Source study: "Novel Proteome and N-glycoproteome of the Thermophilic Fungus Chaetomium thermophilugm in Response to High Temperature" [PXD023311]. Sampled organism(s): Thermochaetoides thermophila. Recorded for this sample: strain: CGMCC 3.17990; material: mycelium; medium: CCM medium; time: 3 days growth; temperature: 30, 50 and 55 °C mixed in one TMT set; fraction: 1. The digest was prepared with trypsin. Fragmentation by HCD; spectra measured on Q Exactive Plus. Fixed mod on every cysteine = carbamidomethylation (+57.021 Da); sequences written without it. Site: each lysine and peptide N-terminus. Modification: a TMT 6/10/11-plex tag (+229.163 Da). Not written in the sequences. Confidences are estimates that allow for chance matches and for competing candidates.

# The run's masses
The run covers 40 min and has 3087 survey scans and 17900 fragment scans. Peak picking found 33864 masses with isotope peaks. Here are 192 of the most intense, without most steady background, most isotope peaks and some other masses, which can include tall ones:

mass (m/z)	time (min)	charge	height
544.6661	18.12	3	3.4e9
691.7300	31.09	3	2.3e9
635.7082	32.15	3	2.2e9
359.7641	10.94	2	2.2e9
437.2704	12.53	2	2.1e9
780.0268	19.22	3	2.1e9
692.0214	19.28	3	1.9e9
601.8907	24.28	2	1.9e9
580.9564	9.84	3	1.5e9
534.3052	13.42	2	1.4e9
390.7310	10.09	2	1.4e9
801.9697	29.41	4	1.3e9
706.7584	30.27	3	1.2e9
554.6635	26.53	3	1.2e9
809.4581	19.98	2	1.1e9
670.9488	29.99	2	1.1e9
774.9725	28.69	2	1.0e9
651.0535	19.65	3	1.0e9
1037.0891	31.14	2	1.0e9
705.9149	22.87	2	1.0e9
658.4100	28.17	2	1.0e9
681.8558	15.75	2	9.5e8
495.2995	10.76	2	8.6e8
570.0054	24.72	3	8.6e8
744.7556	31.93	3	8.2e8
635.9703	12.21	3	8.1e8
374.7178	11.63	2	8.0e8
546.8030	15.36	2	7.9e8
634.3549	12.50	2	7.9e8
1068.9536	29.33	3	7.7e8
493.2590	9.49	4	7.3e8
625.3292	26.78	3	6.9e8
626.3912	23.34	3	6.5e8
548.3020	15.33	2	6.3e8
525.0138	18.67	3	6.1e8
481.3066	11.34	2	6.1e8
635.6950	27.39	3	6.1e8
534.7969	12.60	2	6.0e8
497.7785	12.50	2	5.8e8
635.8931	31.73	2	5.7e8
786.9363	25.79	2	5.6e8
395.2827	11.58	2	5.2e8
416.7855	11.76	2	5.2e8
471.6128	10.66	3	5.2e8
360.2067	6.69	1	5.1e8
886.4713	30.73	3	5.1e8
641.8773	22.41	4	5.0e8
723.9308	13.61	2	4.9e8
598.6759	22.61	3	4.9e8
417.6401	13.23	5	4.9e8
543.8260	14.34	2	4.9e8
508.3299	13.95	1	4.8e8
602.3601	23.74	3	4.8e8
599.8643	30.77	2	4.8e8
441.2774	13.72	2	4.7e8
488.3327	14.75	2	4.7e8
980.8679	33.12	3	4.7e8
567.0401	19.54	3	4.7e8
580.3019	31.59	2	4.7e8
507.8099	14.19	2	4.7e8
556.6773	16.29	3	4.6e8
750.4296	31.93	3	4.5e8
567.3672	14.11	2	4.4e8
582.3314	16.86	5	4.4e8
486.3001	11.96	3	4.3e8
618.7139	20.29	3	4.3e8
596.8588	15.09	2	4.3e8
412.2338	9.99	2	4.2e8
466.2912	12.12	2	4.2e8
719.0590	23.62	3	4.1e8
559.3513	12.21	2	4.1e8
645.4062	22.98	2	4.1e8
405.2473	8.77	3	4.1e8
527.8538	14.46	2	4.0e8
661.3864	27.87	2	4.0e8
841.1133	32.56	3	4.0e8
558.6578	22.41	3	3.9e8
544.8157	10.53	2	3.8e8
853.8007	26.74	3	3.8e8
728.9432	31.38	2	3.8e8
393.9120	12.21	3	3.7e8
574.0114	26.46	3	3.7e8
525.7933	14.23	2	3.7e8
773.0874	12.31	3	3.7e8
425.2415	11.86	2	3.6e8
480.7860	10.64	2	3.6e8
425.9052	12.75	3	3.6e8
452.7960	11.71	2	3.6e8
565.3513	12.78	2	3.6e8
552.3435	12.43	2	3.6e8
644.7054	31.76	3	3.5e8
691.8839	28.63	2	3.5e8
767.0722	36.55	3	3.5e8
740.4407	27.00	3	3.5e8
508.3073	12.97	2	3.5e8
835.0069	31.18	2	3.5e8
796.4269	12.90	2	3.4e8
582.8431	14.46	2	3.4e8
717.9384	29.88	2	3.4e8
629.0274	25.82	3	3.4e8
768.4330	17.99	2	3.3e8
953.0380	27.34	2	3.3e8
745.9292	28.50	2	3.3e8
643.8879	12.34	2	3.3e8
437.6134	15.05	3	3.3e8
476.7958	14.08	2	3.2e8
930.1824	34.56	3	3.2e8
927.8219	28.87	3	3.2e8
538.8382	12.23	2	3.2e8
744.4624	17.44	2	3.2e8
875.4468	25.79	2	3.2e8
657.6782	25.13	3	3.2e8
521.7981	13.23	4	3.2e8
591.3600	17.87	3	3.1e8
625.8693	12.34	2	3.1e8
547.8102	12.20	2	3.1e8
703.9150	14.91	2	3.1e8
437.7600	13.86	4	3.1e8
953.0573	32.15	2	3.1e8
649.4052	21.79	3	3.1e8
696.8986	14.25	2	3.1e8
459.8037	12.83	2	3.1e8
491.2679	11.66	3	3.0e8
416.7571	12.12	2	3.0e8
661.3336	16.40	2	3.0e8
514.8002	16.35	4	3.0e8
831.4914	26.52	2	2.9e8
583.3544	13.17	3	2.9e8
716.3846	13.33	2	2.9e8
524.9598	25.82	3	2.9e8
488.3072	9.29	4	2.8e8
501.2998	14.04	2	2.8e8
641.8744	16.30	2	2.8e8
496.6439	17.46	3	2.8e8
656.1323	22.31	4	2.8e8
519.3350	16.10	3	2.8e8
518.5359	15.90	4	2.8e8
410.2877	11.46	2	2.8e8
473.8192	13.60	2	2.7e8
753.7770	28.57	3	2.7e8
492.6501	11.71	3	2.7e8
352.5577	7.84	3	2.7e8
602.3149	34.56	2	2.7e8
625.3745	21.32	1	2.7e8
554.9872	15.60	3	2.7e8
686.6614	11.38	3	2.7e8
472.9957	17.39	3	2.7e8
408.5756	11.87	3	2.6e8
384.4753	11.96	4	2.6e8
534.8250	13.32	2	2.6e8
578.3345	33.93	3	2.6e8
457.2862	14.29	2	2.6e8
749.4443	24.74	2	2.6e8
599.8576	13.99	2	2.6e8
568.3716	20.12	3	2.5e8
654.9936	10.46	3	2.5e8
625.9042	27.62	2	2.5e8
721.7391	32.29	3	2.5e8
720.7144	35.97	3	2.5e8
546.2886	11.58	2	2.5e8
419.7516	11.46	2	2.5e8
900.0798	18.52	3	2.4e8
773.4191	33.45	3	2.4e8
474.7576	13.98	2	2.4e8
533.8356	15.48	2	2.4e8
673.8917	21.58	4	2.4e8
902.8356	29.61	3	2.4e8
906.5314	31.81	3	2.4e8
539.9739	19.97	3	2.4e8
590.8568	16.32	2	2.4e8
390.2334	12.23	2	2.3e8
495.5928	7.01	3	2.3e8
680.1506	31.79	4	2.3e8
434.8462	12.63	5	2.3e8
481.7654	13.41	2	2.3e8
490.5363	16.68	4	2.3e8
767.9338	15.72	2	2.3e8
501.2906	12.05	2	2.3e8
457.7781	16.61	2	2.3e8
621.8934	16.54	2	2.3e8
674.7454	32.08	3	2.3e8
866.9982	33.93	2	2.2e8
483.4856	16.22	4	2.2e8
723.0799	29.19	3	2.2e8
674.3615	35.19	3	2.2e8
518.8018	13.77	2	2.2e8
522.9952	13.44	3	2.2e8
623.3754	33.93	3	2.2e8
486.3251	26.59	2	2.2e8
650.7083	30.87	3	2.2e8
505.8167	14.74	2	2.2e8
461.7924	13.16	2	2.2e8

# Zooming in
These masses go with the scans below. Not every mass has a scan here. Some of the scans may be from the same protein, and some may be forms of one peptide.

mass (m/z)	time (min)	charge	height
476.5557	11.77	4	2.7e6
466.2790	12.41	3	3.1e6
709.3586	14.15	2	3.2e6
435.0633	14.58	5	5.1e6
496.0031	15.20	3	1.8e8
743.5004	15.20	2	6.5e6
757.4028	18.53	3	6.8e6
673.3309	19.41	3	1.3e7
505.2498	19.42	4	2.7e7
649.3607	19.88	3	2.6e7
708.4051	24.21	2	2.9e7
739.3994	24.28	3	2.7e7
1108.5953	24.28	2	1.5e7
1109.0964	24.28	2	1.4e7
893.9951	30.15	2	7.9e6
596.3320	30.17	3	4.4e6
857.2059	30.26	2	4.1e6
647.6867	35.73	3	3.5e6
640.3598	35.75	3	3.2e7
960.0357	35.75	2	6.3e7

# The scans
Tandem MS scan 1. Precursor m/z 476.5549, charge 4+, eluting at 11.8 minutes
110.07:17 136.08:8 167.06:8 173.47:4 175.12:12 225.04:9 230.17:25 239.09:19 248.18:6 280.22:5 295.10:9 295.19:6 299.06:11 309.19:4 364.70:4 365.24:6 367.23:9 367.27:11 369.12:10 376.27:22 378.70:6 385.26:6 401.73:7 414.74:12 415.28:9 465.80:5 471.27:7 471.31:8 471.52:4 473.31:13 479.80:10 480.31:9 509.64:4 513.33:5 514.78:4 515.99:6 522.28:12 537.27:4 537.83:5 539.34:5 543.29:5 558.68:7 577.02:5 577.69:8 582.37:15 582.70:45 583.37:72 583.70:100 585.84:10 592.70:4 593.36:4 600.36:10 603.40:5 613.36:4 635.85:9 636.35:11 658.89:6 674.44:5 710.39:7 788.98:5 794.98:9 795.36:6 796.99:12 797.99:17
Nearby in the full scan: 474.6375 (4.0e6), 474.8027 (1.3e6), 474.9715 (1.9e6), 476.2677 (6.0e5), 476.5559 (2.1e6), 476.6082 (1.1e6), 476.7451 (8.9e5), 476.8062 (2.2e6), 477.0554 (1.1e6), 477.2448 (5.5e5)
Candidate peptides: {"KLEEPDKK": "fairly confident, 90%"}
Annotation:
  230.17 cleaved tag
  367.27 y2++
  376.27 y1+
  415.28 b3++
  473.31 y4++
  479.80 b4++
  537.83 y5++
  585.84 b6++
  658.89 y7++

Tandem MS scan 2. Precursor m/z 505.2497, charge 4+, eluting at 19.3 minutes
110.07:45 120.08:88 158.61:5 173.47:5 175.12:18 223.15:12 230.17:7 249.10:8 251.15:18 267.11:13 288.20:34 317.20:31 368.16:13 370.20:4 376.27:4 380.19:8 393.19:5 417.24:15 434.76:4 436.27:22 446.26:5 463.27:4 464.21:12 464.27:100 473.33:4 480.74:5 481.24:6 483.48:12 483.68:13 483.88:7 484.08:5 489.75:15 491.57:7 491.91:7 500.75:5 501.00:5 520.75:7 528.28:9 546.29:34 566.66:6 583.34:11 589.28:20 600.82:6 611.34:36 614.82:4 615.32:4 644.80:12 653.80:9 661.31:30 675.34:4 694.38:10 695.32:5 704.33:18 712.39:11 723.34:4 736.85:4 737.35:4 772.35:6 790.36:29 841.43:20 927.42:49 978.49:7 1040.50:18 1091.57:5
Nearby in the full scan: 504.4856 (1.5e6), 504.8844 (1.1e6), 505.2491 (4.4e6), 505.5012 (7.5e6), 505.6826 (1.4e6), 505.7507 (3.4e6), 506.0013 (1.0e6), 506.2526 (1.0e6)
Candidate peptides: {"SFFTEHLHEDEEIR": "confident, 99%"}
Annotation:
  110.07 imm. H
  120.08 imm. F
  175.12 y1+
  223.15 internal HL-CO
  230.17 cleaved tag
  249.10 internal EH-H2O
  251.15 internal HL
  267.11 internal EH
  288.20 y2+
  317.20 b1+
  368.16 internal TEH
  380.19 internal EHL
  393.19 y9+++
  417.24 y3+
  436.27 a2+
  446.26 b2-H2O+
  464.21 y7++
  464.27 b2+
  480.74 b6-H2O++
  481.24 internal TEHL
  489.75 b6++
  491.57 b10+++
  491.91 b10+++ isotope
  500.75 prec-H2O++++
  501.00 prec-NH3++++
  520.75 y8++
  528.28 y4-H2O+
  546.29 y4+
  583.34 a3+
  589.28 y9++
  611.34 b3+
  614.82 b8++
  615.32 b8++ isotope
  644.80 y10-H2O++
  653.80 y10++
  661.31 y5+
  694.38 b4-H2O+
  695.32 y11-H2O++
  704.33 y11++
  712.39 b4+
  736.85 b10++
  737.35 b10++ isotope
  772.35 y6-H2O+
  790.36 y6+
  841.43 b5+
  927.42 y7+
  978.49 b6+
  1040.50 y8+
  1091.57 b7+

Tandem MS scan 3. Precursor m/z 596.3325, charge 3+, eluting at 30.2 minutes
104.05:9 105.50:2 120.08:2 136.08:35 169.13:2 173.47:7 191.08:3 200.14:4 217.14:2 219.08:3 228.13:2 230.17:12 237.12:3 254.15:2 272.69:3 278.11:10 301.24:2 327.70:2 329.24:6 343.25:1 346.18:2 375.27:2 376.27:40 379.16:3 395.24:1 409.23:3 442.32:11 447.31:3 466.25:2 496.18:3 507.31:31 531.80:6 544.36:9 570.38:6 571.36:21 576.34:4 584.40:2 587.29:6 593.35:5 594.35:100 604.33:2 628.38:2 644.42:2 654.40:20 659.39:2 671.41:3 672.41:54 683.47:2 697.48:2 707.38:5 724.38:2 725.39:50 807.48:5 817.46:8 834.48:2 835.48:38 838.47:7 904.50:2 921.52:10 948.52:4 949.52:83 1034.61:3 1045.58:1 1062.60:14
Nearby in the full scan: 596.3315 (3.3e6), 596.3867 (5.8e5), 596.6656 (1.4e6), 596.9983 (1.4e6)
Candidate peptides: {"VIETYNLMSMK": "confident, 99%"}
Annotation:
  104.05 imm. M
  136.08 imm. Y
  191.08 internal MS-CO
  200.14 internal NL-CO
  219.08 internal MS
  228.13 internal NL
  230.17 cleaved tag
  278.11 internal YN
  301.24 a1+
  329.24 b1+
  376.27 y1+
  379.16 internal TYN
  442.32 b2+
  507.31 y2+
  571.36 b3+
  576.34 y3-H2O+
  594.35 y3+
  644.42 a4+
  654.40 b4-H2O+
  672.41 b4+
  707.38 y4-H2O+
  725.39 y4+
  807.48 a5+
  817.46 b5-H2O+
  835.48 b5+
  838.47 y5+
  921.52 a6+
  949.52 b6+
  1034.61 a7+
  1045.58 b7-NH3+
  1062.60 b7+

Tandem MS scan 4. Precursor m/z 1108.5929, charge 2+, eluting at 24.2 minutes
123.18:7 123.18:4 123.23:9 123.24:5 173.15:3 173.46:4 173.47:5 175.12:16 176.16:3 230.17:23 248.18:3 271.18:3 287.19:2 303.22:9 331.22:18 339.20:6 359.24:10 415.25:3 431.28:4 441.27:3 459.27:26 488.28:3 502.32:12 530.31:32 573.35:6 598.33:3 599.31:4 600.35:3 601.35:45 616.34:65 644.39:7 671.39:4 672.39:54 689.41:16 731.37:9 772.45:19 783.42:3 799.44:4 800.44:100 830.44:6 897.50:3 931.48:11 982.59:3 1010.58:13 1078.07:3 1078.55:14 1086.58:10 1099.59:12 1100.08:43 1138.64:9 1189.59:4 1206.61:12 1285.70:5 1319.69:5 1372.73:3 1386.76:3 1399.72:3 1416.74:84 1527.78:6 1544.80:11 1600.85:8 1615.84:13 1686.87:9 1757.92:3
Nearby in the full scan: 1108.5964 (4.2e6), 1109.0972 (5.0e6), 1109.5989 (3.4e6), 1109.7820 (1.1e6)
Candidate peptides: {"TQAAAQPIQFTVDQEALR": "confident, 99%"}
Annotation:
  175.12 y1+
  230.17 cleaved tag
  271.18 y2-NH3+
  303.22 a1+
  331.22 b1+
  339.20 internal QPI
  359.24 y3+
  431.28 a2+
  441.27 b2-H2O+
  459.27 b2+
  488.28 y4+
  502.32 a3+
  530.31 b3+
  573.35 a4+
  598.33 y5-H2O+
  599.31 y5-NH3+
  601.35 b4+
  616.34 y5+
  644.39 a5+
  672.39 b5+
  731.37 y6+
  772.45 a6+
  783.42 b6-NH3+
  800.44 b6+
  830.44 y7+
  897.50 b7+
  931.48 y8+
  982.59 a8+
  1010.58 b8+
  1078.55 y9+
  1099.59 prec-H2O++
  1100.08 prec-NH3++
  1138.64 b9+
  1189.59 y10-NH3+
  1206.61 y10+
  1285.70 b10+
  1319.69 y11+
  1386.76 b11+
  1399.72 y12-NH3+
  1416.74 y12+
  1527.78 y13-NH3+
  1544.80 y13+
  1600.85 b13+
  1615.84 y14+
  1686.87 y15+
  1757.92 y16+

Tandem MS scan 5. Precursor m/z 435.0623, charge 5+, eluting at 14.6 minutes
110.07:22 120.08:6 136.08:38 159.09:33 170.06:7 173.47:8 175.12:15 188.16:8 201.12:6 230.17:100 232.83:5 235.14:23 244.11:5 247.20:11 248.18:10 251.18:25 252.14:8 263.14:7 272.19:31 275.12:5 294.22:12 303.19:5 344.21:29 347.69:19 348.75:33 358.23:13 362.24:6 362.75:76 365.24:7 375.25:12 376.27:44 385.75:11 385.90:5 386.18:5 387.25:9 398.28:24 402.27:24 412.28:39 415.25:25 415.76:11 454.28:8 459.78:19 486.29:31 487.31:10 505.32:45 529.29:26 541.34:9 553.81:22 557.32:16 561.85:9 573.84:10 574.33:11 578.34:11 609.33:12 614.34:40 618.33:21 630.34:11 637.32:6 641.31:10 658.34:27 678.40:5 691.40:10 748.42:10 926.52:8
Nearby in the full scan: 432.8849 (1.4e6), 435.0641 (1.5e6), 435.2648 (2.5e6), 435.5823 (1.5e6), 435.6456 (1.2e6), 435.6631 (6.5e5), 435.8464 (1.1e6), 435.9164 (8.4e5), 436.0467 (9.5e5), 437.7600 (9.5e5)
Candidate peptides: {"KHVIEGMDASLKR": "confident, 99%"}
Annotation:
  110.07 imm. H
  175.12 y1+
  230.17 cleaved tag
  294.22 b1++
  362.75 b2++
  402.27 y5++
  412.28 b3++
  459.78 y6++
  553.81 y8++
  561.85 b6++
  609.33 y9-H2O++
  618.33 y9++
Looks chimeric with: QQAGWEK, 3+, precursor 435.58. Ions: y1+ 376.27, b2+ 486.29, y2+ 505.32, b3+ 557.32, b4+ 614.34, y3+ 691.40, y4+ 748.42

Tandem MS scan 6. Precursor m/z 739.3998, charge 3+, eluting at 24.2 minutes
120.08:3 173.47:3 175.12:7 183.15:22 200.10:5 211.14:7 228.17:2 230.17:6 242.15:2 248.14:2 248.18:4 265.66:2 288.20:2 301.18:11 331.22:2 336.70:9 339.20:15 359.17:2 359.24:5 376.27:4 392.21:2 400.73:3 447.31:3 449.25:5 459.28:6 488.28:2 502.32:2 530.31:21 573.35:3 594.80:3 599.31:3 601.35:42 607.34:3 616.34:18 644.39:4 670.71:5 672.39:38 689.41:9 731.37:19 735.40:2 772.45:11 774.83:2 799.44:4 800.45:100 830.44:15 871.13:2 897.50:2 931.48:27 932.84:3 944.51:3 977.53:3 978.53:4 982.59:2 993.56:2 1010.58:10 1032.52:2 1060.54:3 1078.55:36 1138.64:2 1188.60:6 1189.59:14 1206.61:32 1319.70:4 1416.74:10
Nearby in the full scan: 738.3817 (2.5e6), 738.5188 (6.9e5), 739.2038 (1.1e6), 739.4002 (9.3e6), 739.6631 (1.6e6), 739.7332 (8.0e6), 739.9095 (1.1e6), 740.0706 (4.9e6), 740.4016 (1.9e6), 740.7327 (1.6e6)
Same neutral mass as scan 4, at another charge and at about the same time. Recurring here: that scan's y5+, y6+, y7+, y8+, y9+, y10+, y11+ and y12+.
Candidate peptides: {"TQAAAQPIQFTVDQEALR": "confident, 99%"}
Annotation:
  120.08 imm. F
  175.12 y1+
  183.15 internal PI-CO
  200.10 internal QA
  211.14 internal PI
  230.17 cleaved tag
  242.15 internal IQ
  288.20 y2+
  331.22 b1+
  339.20 internal QPI
  359.24 y3+
  459.28 b2+
  488.28 y4+
  502.32 a3+
  530.31 b3+
  573.35 a4+
  594.80 y10-H2O++
  599.31 y5-NH3+
  601.35 b4+
  616.34 y5+
  644.39 a5+
  672.39 b5+
  731.37 y6+
  772.45 a6+
  800.45 b6+
  830.44 y7+
  897.50 b7+
  931.48 y8+
  982.59 a8+
  993.56 b8-NH3+
  1010.58 b8+
  1060.54 y9-H2O+
  1078.55 y9+
  1138.64 b9+
  1188.60 y10-H2O+
  1189.59 y10-NH3+
  1206.61 y10+
  1319.70 y11+
  1416.74 y12+

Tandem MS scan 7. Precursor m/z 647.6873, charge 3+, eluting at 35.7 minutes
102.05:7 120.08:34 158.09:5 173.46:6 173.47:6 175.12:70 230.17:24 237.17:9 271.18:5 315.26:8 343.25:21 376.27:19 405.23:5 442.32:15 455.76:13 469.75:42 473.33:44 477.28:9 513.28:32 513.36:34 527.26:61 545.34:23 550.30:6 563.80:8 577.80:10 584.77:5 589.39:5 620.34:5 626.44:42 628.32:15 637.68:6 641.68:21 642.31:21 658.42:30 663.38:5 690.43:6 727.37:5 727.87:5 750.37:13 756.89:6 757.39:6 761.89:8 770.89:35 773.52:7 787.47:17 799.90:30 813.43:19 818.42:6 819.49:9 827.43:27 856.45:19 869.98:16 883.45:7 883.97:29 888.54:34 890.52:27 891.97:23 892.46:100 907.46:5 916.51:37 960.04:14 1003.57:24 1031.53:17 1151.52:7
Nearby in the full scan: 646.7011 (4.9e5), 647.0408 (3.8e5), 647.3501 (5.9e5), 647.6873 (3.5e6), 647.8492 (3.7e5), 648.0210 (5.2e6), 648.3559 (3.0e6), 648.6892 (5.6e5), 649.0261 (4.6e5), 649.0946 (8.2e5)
Candidate peptides: {"LVALFDDEEIGSLLR with a sodium ion in place of a proton (+21.982 Da); the site is not settled": "fairly confident, 90%"}
Annotation:
  102.05 imm. E
  120.08 imm. F
  158.09 y1-NH3+
  175.12 y1+
  230.17 cleaved tag
  271.18 y2-NH3+
  315.26 a1+
  343.25 b1+
  442.32 b2+
  513.36 b3+
  527.26 y9++
  545.34 y5+
  584.77 y10++
  626.44 b4+
  641.68 prec-H2O+++
  658.42 y6+
  750.37 y13++
  773.52 b5+
  787.47 y7+
  799.90 y14++
  888.54 b6+
  916.51 y8+
  1151.52 y10-NH3+

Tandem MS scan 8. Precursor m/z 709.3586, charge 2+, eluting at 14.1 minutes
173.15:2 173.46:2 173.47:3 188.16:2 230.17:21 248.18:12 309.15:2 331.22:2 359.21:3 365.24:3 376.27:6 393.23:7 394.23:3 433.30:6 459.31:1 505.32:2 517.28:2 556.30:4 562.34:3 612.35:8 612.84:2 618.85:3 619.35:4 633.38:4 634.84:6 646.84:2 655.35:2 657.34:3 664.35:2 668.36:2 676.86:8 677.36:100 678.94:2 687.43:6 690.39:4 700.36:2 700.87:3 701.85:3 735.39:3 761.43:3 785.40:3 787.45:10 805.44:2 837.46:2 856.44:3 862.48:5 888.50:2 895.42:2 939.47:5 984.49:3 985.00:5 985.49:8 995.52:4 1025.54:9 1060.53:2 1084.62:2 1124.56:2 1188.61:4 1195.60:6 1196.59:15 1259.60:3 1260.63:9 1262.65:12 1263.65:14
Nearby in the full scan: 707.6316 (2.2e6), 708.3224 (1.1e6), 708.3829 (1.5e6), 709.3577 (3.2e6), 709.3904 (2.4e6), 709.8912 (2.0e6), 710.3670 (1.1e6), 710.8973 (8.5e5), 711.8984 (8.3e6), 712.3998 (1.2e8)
Candidate peptides: {"EGTFACM[+15.9949]K": "fairly confident, 90%"}
Annotation:
  230.17 cleaved tag
  331.22 a1+
  359.21 b1+
  376.27 y1+
  459.31 y2-CH4SO+
  517.28 b3+
  664.35 b4+
  677.36 prec-CH4SO++
  700.36 prec-H2O++
  735.39 b5+
  895.42 b6+
  984.49 y6-H2O+
  995.52 y7-CH4SO+
Looks chimeric with: YYTQAEGK, 2+, precursor 709.39. Ions: y2+ 433.30, b2+ 556.30, y3+ 562.34, y4+ 633.38, b3+ 657.34, y5+ 761.43, b4+ 785.40, b5+ 856.44, y6+ 862.48, y7+ 1025.54

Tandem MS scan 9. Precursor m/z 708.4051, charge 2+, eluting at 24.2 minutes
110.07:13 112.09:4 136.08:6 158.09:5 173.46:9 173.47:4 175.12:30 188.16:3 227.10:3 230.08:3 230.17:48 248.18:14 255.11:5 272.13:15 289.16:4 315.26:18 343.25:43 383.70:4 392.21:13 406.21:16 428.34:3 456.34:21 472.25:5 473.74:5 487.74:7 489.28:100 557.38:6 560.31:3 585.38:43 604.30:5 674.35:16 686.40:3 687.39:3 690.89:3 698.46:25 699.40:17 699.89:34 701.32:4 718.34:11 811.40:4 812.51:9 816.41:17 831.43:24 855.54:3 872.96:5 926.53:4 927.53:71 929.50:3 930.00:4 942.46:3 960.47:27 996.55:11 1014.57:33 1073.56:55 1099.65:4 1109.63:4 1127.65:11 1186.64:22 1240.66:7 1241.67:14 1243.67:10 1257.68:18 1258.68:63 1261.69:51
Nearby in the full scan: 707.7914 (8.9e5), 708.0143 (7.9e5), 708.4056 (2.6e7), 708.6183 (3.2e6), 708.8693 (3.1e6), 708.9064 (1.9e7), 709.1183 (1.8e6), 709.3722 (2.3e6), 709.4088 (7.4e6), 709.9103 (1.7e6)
Candidate peptides: {"LLEINDSINR": "confident, 99%"}
Annotation:
  112.09 imm. R-NH3
  158.09 y1-NH3+
  175.12 y1+
  230.08 internal ND
  230.17 cleaved tag
  272.13 y2-NH3+
  289.16 y2+
  315.26 a1+
  343.25 b1+
  428.34 a2+
  456.34 b2+
  472.25 y4-NH3+
  489.28 y4+
  557.38 a3+
  585.38 b3+
  604.30 y5+
  698.46 b4+
  699.40 prec-H2O++
  699.89 prec-NH3++
  701.32 y6-NH3+
  718.34 y6+
  812.51 b5+
  831.43 y7+
  927.53 b6+
  942.46 y8-H2O+
  960.47 y8+
  996.55 b7-H2O+
  1014.57 b7+
  1073.56 y9+
  1099.65 a8+
  1109.63 b8-H2O+
  1127.65 b8+

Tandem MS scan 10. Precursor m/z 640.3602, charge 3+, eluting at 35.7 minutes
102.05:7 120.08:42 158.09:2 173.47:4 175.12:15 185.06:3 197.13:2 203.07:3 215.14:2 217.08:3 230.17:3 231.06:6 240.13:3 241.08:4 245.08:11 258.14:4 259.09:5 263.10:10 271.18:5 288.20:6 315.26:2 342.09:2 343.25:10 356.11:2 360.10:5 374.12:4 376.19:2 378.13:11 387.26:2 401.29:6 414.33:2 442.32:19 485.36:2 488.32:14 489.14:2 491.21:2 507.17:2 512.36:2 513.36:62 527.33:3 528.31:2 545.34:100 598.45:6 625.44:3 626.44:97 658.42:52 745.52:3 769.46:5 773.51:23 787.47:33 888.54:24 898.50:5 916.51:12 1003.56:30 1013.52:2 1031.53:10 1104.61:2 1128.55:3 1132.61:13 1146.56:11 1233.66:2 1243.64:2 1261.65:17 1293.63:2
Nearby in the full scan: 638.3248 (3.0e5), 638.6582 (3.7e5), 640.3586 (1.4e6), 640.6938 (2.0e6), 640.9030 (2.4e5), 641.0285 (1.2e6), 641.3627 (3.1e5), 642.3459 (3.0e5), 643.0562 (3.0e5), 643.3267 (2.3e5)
Against scan 7, the neutral mass is about 21.98 Da lighter. Recurring here: scan 7's b4+, b5+, b6+, y1+, y5+, y6+, y7+ and y8+.
Candidate peptides: {"LVALFDDEEIGSLLR": "confident, 99%"}
Annotation:
  102.05 imm. E
  120.08 imm. F
  158.09 y1-NH3+
  175.12 y1+
  203.07 internal DD-CO
  217.08 internal DE-CO
  230.17 cleaved tag
  231.06 internal DD
  240.13 internal IGS-H2O
  241.08 internal EE-H2O
  245.08 internal DE
  258.14 internal IGS
  259.09 internal EE
  263.10 internal FD
  271.18 y2-NH3+
  288.20 y2+
  315.26 a1+
  342.09 internal DDE-H2O
  343.25 b1+
  356.11 internal DEE-H2O
  360.10 internal DDE
  374.12 internal DEE
  376.19 internal LFD
  378.13 internal FDD
  401.29 y3+
  414.33 a2+
  442.32 b2+
  485.36 a3+
  488.32 y4+
  489.14 internal DDEE
  491.21 internal LFDD
  507.17 internal FDDE
  513.36 b3+
  527.33 y5-H2O+
  528.31 y5-NH3+
  545.34 y5+
  598.45 a4+
  626.44 b4+
  658.42 y6+
  745.52 a5+
  769.46 y7-H2O+
  773.51 b5+
  787.47 y7+
  888.54 b6+
  898.50 y8-H2O+
  916.51 y8+
  1003.56 b7+
  1013.52 y9-H2O+
  1031.53 y9+
  1104.61 a8+
  1128.55 y10-H2O+
  1132.61 b8+
  1146.56 y10+
  1233.66 a9+
  1243.64 b9-H2O+
  1261.65 b9+
  1293.63 y11+

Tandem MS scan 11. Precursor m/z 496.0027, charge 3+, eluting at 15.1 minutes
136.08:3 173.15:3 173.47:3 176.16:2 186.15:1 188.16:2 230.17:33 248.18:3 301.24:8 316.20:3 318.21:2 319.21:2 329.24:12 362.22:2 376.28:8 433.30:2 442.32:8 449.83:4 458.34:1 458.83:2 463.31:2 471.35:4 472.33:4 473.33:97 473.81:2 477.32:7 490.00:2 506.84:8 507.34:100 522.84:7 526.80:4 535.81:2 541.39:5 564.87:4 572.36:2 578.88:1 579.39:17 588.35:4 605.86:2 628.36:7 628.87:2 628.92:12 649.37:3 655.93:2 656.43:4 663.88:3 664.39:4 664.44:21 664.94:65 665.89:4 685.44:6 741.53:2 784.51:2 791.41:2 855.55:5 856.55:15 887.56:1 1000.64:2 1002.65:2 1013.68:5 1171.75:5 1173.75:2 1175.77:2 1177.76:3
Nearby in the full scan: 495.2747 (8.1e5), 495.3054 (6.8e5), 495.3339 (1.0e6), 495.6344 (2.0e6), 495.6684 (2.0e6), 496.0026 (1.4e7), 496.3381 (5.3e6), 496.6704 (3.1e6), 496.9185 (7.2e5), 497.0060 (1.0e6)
Candidate peptides: {"VIVKDPK": "confident, 99%"}
Annotation:
  230.17 cleaved tag
  301.24 a1+
  329.24 b1+
  376.28 y1+
  442.32 b2+
  449.83 b4++
  473.33 y2+
  490.00 prec-H2O+++
  507.34 b5++
  522.84 y5++
  541.39 b3+
  572.36 internal VKD
  579.39 y6++
  588.35 y3+
  685.44 internal IVKD
  1013.68 b5+

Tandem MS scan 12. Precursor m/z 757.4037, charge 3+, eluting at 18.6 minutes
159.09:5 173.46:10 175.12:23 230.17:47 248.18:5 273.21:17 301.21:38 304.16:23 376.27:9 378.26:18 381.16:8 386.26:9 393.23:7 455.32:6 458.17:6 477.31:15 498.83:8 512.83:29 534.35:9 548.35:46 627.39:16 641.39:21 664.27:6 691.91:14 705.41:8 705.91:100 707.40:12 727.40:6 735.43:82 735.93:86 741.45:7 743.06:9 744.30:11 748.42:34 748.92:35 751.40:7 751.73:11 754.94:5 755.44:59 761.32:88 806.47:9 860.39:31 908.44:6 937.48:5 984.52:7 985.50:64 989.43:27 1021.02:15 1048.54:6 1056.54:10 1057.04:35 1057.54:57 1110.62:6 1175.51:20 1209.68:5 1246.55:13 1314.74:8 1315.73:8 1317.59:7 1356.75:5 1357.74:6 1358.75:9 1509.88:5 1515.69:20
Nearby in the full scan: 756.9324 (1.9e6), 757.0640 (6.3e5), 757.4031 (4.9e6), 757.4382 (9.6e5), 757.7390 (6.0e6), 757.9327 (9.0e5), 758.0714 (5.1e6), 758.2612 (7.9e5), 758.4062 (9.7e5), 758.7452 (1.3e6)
Candidate peptides: {"APKPTAAWEVPACEER": "confident, 99%"}
Annotation:
  159.09 imm. W
  175.12 y1+
  230.17 cleaved tag
  273.21 a1+
  301.21 b1+
  304.16 y2+
  378.26 b3++
  381.16 y6++
  455.32 internal PK
  458.17 internal PACE
  477.31 b5++
  512.83 b6++
  548.35 b7++
  641.39 b8++
  664.27 y5+
  705.91 b9++
  744.30 y6-NH3+
  751.40 prec-H2O+++
  751.73 prec-NH3+++
  755.44 b10++
  761.32 y6+
  860.39 y7+
  985.50 y15++
  989.43 y8+
  1048.54 b15++
  1175.51 y9+
  1246.55 y10+
  1317.59 y11+
  1509.88 b10+
  1515.69 y13+

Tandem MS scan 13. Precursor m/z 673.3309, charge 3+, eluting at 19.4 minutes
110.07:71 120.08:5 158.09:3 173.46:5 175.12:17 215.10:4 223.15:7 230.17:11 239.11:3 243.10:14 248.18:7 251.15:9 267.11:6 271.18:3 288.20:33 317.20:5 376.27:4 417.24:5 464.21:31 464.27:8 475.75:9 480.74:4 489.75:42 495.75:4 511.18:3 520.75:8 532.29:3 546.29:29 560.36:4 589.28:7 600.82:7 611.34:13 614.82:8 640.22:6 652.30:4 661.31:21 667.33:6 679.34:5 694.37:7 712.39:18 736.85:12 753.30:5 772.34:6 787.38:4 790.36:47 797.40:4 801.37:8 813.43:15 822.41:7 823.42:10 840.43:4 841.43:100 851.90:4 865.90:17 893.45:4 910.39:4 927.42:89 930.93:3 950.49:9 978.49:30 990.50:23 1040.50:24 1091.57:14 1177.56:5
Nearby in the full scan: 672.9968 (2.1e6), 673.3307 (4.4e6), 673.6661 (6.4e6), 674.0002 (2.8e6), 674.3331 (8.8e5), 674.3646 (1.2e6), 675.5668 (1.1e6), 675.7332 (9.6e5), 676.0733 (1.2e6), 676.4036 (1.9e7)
Same neutral mass as scan 2, in a different charge state and at about the same time. Recurring here: scan 2's y4+, y5+, y6+, y7+, y7++, y8+, y8++ and y9++.
Candidate peptides: {"SFFTEHLHEDEEIR": "confident, 99%"}
Annotation:
  110.07 imm. H
  120.08 imm. F
  158.09 y1-NH3+
  175.12 y1+
  223.15 internal HL-CO
  230.17 cleaved tag
  239.11 internal EH-CO
  251.15 internal HL
  267.11 internal EH
  271.18 y2-NH3+
  288.20 y2+
  317.20 b1+
  417.24 y3+
  464.21 y7++
  464.27 b2+
  480.74 b6-H2O++
  489.75 b6++
  511.18 internal HEDE
  520.75 y8++
  546.29 y4+
  589.28 y9++
  611.34 b3+
  614.82 b8++
  661.31 y5+
  667.33 prec-H2O+++
  679.34 b9++
  694.37 b4-H2O+
  712.39 b4+
  736.85 b10++
  772.34 y6-H2O+
  790.36 y6+
  801.37 b11++
  813.43 a5+
  823.42 b5-H2O+
  841.43 b5+
  865.90 b12++
  910.39 y7-NH3+
  927.42 y7+
  950.49 a6+
  978.49 b6+
  1040.50 y8+
  1091.57 b7+
  1177.56 y9+

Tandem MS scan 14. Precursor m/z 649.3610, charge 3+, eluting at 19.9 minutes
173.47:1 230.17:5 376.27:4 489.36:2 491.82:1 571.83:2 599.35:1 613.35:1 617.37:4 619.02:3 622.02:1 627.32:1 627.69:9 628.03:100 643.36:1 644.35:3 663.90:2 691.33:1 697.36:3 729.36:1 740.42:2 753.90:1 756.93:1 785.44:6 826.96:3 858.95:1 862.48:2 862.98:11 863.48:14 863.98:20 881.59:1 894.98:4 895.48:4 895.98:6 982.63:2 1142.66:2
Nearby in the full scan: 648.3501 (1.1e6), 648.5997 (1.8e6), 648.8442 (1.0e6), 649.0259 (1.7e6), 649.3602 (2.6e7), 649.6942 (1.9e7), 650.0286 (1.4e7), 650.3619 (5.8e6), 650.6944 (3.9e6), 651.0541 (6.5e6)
Candidate peptides: unknown

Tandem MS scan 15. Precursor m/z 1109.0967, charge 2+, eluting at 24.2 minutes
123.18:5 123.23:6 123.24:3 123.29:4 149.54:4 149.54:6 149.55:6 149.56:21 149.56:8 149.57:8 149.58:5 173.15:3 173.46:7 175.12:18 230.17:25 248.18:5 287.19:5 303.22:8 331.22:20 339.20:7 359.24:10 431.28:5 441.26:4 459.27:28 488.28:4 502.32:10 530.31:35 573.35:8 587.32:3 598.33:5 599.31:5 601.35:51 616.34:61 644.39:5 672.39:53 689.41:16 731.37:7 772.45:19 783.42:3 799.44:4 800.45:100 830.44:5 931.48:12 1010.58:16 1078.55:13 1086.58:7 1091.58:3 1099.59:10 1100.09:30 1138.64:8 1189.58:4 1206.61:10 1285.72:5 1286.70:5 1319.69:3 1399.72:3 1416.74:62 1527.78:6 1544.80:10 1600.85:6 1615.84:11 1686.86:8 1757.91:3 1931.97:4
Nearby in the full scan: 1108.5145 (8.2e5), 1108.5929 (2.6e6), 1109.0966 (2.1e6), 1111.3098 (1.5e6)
Candidate peptides: {"TQAAAQPIQFTVDQEALR via the M+1 peak": "confident, 99%"}
Annotation:
  175.12 y1+
  230.17 cleaved tag
  303.22 a1+
  331.22 b1+
  339.20 internal QPI
  359.24 y3+
  431.28 a2+
  441.26 b2-H2O+
  459.27 b2+
  488.28 y4+
  502.32 a3+
  530.31 b3+
  573.35 a4+
  587.32 internal PIQFT
  598.33 y5-H2O+
  599.31 y5-NH3+
  601.35 b4+
  616.34 y5+
  644.39 a5+
  672.39 b5+
  731.37 y6+
  772.45 a6+
  783.42 b6-NH3+
  800.45 b6+
  830.44 y7+
  931.48 y8+
  1010.58 b8+
  1078.55 y9+
  1099.59 prec-H2O++
  1100.09 prec-NH3++
  1138.64 b9+
  1189.58 y10-NH3+
  1206.61 y10+
  1285.72 b10+
  1319.69 y11+
  1399.72 y12-NH3+
  1416.74 y12+
  1527.78 y13-NH3+
  1544.80 y13+
  1600.85 b13+
  1615.84 y14+
  1686.86 y15+
  1757.91 y16+

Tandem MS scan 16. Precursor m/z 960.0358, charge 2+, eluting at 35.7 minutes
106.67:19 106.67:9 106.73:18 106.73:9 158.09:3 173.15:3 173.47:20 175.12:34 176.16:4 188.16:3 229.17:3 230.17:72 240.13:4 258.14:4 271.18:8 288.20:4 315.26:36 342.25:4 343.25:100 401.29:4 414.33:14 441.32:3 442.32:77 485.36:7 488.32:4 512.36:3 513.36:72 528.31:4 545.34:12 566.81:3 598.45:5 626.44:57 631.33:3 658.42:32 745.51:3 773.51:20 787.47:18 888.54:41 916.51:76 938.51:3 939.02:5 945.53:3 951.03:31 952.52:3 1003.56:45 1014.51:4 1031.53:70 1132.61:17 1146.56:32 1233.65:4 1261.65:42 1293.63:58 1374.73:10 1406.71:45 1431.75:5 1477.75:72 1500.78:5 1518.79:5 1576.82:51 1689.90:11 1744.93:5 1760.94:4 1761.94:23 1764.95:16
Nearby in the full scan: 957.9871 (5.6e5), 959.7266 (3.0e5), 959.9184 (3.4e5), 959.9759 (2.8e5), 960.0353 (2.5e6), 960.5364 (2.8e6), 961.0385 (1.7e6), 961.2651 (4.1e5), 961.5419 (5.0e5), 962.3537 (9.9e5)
Same neutral mass as scan 10, at another charge and at about the same time. Shared peaks include scan 10's y4+, y5+, y6+, y7+, y8+, y9+, y10+ and y11+.
Candidate peptides: {"LVALFDDEEIGSLLR": "confident, 99%"}
Annotation:
  158.09 y1-NH3+
  175.12 y1+
  230.17 cleaved tag
  240.13 internal IGS-H2O
  258.14 internal IGS
  271.18 y2-NH3+
  288.20 y2+
  315.26 a1+
  343.25 b1+
  401.29 y3+
  414.33 a2+
  442.32 b2+
  485.36 a3+
  488.32 y4+
  513.36 b3+
  528.31 y5-NH3+
  545.34 y5+
  598.45 a4+
  626.44 b4+
  658.42 y6+
  745.51 a5+
  773.51 b5+
  787.47 y7+
  888.54 b6+
  916.51 y8+
  951.03 prec-H2O++
  1003.56 b7+
  1014.51 y9-NH3+
  1031.53 y9+
  1132.61 b8+
  1146.56 y10+
  1233.65 a9+
  1261.65 b9+
  1293.63 y11+
  1374.73 b10+
  1406.71 y12+
  1431.75 b11+
  1477.75 y13+
  1500.78 b12-H2O+
  1518.79 b12+
  1576.82 y14+

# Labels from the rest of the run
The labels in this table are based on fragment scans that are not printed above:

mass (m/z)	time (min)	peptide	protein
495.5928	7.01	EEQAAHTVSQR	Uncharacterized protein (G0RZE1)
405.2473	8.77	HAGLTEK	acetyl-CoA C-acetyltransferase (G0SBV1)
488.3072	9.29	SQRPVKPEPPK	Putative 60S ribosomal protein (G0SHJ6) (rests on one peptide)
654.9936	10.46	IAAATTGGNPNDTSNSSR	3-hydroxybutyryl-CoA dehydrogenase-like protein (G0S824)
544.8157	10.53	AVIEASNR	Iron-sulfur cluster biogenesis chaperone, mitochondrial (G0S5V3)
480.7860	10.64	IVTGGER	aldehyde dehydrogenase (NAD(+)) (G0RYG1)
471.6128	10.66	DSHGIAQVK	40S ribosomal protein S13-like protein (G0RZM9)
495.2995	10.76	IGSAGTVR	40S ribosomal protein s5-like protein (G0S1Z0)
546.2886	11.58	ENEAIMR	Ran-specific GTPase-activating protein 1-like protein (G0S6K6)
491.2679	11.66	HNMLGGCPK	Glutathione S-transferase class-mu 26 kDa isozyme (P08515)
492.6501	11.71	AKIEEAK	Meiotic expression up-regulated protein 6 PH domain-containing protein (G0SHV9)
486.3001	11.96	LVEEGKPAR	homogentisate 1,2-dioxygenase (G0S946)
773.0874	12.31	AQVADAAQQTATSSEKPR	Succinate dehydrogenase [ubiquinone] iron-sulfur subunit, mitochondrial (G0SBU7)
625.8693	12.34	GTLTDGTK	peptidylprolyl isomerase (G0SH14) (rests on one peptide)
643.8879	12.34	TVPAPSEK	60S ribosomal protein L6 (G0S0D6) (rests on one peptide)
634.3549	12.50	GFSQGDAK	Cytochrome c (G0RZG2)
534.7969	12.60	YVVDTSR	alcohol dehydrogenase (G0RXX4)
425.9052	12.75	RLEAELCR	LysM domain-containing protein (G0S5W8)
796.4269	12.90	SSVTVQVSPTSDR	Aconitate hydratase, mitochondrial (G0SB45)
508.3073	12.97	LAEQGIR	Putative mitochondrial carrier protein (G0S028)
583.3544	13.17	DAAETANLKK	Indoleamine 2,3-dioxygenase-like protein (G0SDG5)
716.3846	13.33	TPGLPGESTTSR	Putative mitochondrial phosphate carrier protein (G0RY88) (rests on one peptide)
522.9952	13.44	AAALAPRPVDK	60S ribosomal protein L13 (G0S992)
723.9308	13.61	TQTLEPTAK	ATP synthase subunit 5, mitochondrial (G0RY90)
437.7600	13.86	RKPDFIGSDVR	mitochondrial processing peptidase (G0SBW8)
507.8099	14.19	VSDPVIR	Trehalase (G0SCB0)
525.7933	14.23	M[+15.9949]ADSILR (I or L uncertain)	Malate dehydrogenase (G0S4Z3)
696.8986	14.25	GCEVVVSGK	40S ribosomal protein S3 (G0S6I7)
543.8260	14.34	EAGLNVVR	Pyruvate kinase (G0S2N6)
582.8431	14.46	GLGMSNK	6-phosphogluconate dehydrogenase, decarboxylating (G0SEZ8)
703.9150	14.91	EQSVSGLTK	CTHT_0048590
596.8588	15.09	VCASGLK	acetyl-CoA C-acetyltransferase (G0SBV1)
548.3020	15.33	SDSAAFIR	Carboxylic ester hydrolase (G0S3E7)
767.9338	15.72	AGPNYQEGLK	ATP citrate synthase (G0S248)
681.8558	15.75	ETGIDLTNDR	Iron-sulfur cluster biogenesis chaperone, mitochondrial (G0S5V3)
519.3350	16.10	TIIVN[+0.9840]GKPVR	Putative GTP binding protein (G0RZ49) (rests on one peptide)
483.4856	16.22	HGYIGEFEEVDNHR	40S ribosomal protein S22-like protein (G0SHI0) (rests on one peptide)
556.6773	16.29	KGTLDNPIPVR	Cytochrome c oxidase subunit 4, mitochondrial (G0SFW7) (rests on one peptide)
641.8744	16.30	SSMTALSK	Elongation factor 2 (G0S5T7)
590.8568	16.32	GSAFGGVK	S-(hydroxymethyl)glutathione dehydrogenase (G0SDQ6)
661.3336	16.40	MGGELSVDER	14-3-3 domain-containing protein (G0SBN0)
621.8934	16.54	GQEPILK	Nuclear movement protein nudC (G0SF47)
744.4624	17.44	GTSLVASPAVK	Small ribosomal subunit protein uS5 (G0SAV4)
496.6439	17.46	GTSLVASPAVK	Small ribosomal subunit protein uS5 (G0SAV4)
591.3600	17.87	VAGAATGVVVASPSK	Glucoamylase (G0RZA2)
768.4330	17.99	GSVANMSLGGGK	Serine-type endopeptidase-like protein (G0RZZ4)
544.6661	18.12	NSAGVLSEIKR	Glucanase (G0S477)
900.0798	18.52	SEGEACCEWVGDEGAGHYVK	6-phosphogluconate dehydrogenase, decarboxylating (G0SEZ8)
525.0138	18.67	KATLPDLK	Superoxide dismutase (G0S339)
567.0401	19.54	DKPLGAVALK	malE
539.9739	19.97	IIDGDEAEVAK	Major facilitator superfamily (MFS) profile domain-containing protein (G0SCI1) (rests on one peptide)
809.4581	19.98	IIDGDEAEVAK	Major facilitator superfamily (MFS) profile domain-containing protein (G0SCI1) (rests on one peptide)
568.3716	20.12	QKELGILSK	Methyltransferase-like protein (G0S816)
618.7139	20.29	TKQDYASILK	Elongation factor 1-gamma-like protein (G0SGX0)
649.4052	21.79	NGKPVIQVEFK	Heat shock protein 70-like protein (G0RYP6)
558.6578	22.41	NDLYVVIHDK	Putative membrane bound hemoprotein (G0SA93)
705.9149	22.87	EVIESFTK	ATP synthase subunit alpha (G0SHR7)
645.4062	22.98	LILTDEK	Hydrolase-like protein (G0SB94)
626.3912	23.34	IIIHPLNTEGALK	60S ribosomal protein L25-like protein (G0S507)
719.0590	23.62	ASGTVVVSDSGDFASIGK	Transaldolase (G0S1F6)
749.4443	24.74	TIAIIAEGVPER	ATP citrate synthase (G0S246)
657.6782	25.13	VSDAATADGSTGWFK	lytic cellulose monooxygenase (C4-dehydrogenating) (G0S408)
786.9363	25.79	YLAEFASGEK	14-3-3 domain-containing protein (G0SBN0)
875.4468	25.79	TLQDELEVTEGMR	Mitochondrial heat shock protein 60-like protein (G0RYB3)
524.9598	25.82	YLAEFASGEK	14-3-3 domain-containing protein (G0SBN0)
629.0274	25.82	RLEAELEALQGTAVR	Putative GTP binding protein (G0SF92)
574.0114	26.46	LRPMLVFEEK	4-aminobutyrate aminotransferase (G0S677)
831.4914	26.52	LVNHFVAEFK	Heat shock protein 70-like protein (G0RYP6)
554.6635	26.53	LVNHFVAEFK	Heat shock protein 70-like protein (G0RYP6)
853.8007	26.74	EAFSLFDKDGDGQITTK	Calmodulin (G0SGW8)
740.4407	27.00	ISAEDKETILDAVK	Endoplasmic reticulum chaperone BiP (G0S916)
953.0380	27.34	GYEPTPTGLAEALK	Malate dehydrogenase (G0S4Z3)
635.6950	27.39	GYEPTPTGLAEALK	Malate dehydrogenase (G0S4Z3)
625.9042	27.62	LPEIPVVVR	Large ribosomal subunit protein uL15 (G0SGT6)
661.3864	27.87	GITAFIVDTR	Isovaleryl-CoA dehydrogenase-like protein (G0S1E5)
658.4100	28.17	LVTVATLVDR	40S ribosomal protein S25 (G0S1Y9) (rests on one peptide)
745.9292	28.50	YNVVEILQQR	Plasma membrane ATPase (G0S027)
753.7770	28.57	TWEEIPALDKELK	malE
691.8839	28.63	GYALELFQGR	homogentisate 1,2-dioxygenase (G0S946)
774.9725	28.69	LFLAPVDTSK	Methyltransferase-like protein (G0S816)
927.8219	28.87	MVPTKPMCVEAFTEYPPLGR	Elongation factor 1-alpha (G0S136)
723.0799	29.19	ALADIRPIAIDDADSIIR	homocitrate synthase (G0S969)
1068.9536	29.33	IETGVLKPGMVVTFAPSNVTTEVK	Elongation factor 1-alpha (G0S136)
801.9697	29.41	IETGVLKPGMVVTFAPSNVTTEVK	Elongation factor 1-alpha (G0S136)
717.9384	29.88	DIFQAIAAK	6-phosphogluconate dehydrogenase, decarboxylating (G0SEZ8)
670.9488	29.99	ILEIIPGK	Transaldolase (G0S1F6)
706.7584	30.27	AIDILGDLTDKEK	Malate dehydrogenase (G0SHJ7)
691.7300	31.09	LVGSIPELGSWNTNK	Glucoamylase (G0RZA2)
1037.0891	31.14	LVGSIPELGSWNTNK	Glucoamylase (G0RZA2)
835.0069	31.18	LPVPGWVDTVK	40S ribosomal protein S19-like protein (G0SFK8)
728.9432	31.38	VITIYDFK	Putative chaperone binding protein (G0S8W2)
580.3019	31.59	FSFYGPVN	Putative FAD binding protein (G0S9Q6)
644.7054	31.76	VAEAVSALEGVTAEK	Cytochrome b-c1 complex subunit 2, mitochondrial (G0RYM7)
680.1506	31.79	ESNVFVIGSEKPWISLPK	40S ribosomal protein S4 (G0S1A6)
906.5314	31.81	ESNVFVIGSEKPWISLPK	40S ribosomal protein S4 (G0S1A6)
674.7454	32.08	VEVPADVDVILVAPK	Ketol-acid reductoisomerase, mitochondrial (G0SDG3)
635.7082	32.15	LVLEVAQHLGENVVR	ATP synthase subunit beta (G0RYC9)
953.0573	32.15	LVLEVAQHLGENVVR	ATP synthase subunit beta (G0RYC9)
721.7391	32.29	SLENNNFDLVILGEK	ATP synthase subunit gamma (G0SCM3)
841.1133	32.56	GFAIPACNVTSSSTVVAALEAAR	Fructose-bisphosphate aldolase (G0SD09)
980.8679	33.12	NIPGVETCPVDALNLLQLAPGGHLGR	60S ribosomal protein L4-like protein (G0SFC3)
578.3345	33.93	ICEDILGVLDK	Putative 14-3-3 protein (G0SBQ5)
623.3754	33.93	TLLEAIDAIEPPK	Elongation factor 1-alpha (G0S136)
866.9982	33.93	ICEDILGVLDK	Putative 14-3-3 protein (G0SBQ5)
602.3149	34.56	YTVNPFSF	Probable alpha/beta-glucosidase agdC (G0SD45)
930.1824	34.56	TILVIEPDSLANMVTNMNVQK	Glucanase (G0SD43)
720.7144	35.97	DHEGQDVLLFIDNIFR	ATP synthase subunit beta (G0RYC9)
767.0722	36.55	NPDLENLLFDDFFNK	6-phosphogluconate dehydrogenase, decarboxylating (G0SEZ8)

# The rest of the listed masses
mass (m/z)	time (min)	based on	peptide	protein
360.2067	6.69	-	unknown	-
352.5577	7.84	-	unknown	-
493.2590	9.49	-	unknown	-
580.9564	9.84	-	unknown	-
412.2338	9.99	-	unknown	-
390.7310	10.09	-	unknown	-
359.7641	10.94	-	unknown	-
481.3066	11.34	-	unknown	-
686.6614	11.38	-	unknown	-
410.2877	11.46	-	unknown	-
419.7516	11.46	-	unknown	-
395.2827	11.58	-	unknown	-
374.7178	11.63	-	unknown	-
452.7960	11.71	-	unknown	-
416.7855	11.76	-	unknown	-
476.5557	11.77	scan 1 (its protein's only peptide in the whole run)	KLEEPDKK	non-specific serine/threonine protein kinase (G0S5N5) (rests on one peptide)
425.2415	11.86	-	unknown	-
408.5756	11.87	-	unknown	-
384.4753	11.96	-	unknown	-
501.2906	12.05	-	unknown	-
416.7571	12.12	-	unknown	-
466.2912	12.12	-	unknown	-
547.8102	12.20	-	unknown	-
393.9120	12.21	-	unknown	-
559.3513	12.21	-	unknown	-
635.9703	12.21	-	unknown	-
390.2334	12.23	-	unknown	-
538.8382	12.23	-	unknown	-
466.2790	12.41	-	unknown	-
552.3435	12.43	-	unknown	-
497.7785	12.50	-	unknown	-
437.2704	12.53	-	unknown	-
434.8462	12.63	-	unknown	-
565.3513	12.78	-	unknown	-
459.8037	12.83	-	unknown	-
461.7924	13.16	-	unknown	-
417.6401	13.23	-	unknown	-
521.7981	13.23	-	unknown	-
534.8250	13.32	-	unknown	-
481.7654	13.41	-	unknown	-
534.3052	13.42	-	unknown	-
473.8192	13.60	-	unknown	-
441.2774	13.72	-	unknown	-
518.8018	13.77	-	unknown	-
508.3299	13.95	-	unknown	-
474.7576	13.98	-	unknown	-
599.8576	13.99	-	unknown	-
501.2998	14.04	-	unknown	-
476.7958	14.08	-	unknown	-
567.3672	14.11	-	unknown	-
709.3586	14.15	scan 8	EGTFACM[+15.9949]K	Putative voltage-gated protein (G0SEH4)
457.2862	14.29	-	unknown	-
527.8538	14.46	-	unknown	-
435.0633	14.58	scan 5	KHVIEGMDASLKR	Putative voltage-gated protein (G0SEH4)
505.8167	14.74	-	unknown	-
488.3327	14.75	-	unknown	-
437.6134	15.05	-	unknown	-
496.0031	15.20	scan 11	VIVKDPK	Aminopeptidase-like protein (G0SG74)
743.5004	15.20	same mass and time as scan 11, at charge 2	VIVKDPK	Aminopeptidase-like protein (G0SG74)
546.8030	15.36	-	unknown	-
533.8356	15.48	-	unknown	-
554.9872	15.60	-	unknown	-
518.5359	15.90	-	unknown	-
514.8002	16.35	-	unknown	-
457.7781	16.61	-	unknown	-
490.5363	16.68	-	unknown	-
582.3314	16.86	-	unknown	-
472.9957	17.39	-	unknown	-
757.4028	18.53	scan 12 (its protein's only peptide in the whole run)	APKPTAAWEVPACEER	holo-[acyl-carrier-protein] synthase (G0S1X0) (rests on one peptide)
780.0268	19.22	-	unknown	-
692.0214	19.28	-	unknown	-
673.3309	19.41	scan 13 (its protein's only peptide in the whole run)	SFFTEHLHEDEEIR	ADI1 (rests on one peptide)
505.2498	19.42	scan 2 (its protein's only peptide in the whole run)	SFFTEHLHEDEEIR	ADI1 (rests on one peptide)
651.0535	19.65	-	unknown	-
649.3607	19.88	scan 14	unknown	-
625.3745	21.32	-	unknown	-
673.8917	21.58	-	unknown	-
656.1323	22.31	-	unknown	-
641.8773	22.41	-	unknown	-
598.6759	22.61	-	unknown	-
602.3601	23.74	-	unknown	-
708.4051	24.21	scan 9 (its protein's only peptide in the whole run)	LLEINDSINR	Putative ADP-ribosylation factor-binding protein (G0S2J7) (rests on one peptide)
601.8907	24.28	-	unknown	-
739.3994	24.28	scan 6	TQAAAQPIQFTVDQEALR	Ribonucleoside-diphosphate reductase (G0RYL1)
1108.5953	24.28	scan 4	TQAAAQPIQFTVDQEALR	Ribonucleoside-diphosphate reductase (G0RYL1)
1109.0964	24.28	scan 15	TQAAAQPIQFTVDQEALR via the M+1 peak	Ribonucleoside-diphosphate reductase (G0RYL1)
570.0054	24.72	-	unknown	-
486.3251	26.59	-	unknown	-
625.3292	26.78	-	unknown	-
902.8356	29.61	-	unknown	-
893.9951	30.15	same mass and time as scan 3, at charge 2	VIETYNLMSMK	Ribonucleoside-diphosphate reductase (G0RYL1)
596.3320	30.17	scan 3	VIETYNLMSMK	Ribonucleoside-diphosphate reductase (G0RYL1)
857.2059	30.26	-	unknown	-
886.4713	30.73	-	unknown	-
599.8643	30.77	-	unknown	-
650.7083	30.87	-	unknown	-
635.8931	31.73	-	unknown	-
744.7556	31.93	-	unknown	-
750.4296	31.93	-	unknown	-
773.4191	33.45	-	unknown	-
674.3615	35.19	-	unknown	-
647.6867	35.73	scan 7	LVALFDDEEIGSLLR with a sodium ion in place of a proton (+21.982 Da); the site is not settled	Aminopeptidase-like protein (G0SG74)
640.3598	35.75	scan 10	LVALFDDEEIGSLLR	Aminopeptidase-like protein (G0SG74)
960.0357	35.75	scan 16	LVALFDDEEIGSLLR	Aminopeptidase-like protein (G0SG74)

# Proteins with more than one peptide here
- Scans 3, 4, 6 and 15: 2 peptides of Ribonucleoside-diphosphate reductase (CTHT_0007080, G0RYL1, Chaetomium thermophilum). These scans cover residues 186-196 and 742-759 of its 910 residues.
- Scans 5 and 8: 2 peptides of Putative voltage-gated protein (CTHT_0063760, G0SEH4, Chaetomium thermophilum). These scans cover residues 40-47 and 111-123 of its 347 residues.
- Scans 7, 10, 11 and 16: 2 peptides of Aminopeptidase-like protein (CTHT_0065300, G0SG74, Chaetomium thermophilum). These scans cover residues 180-186 and 332-346 of its 519 residues.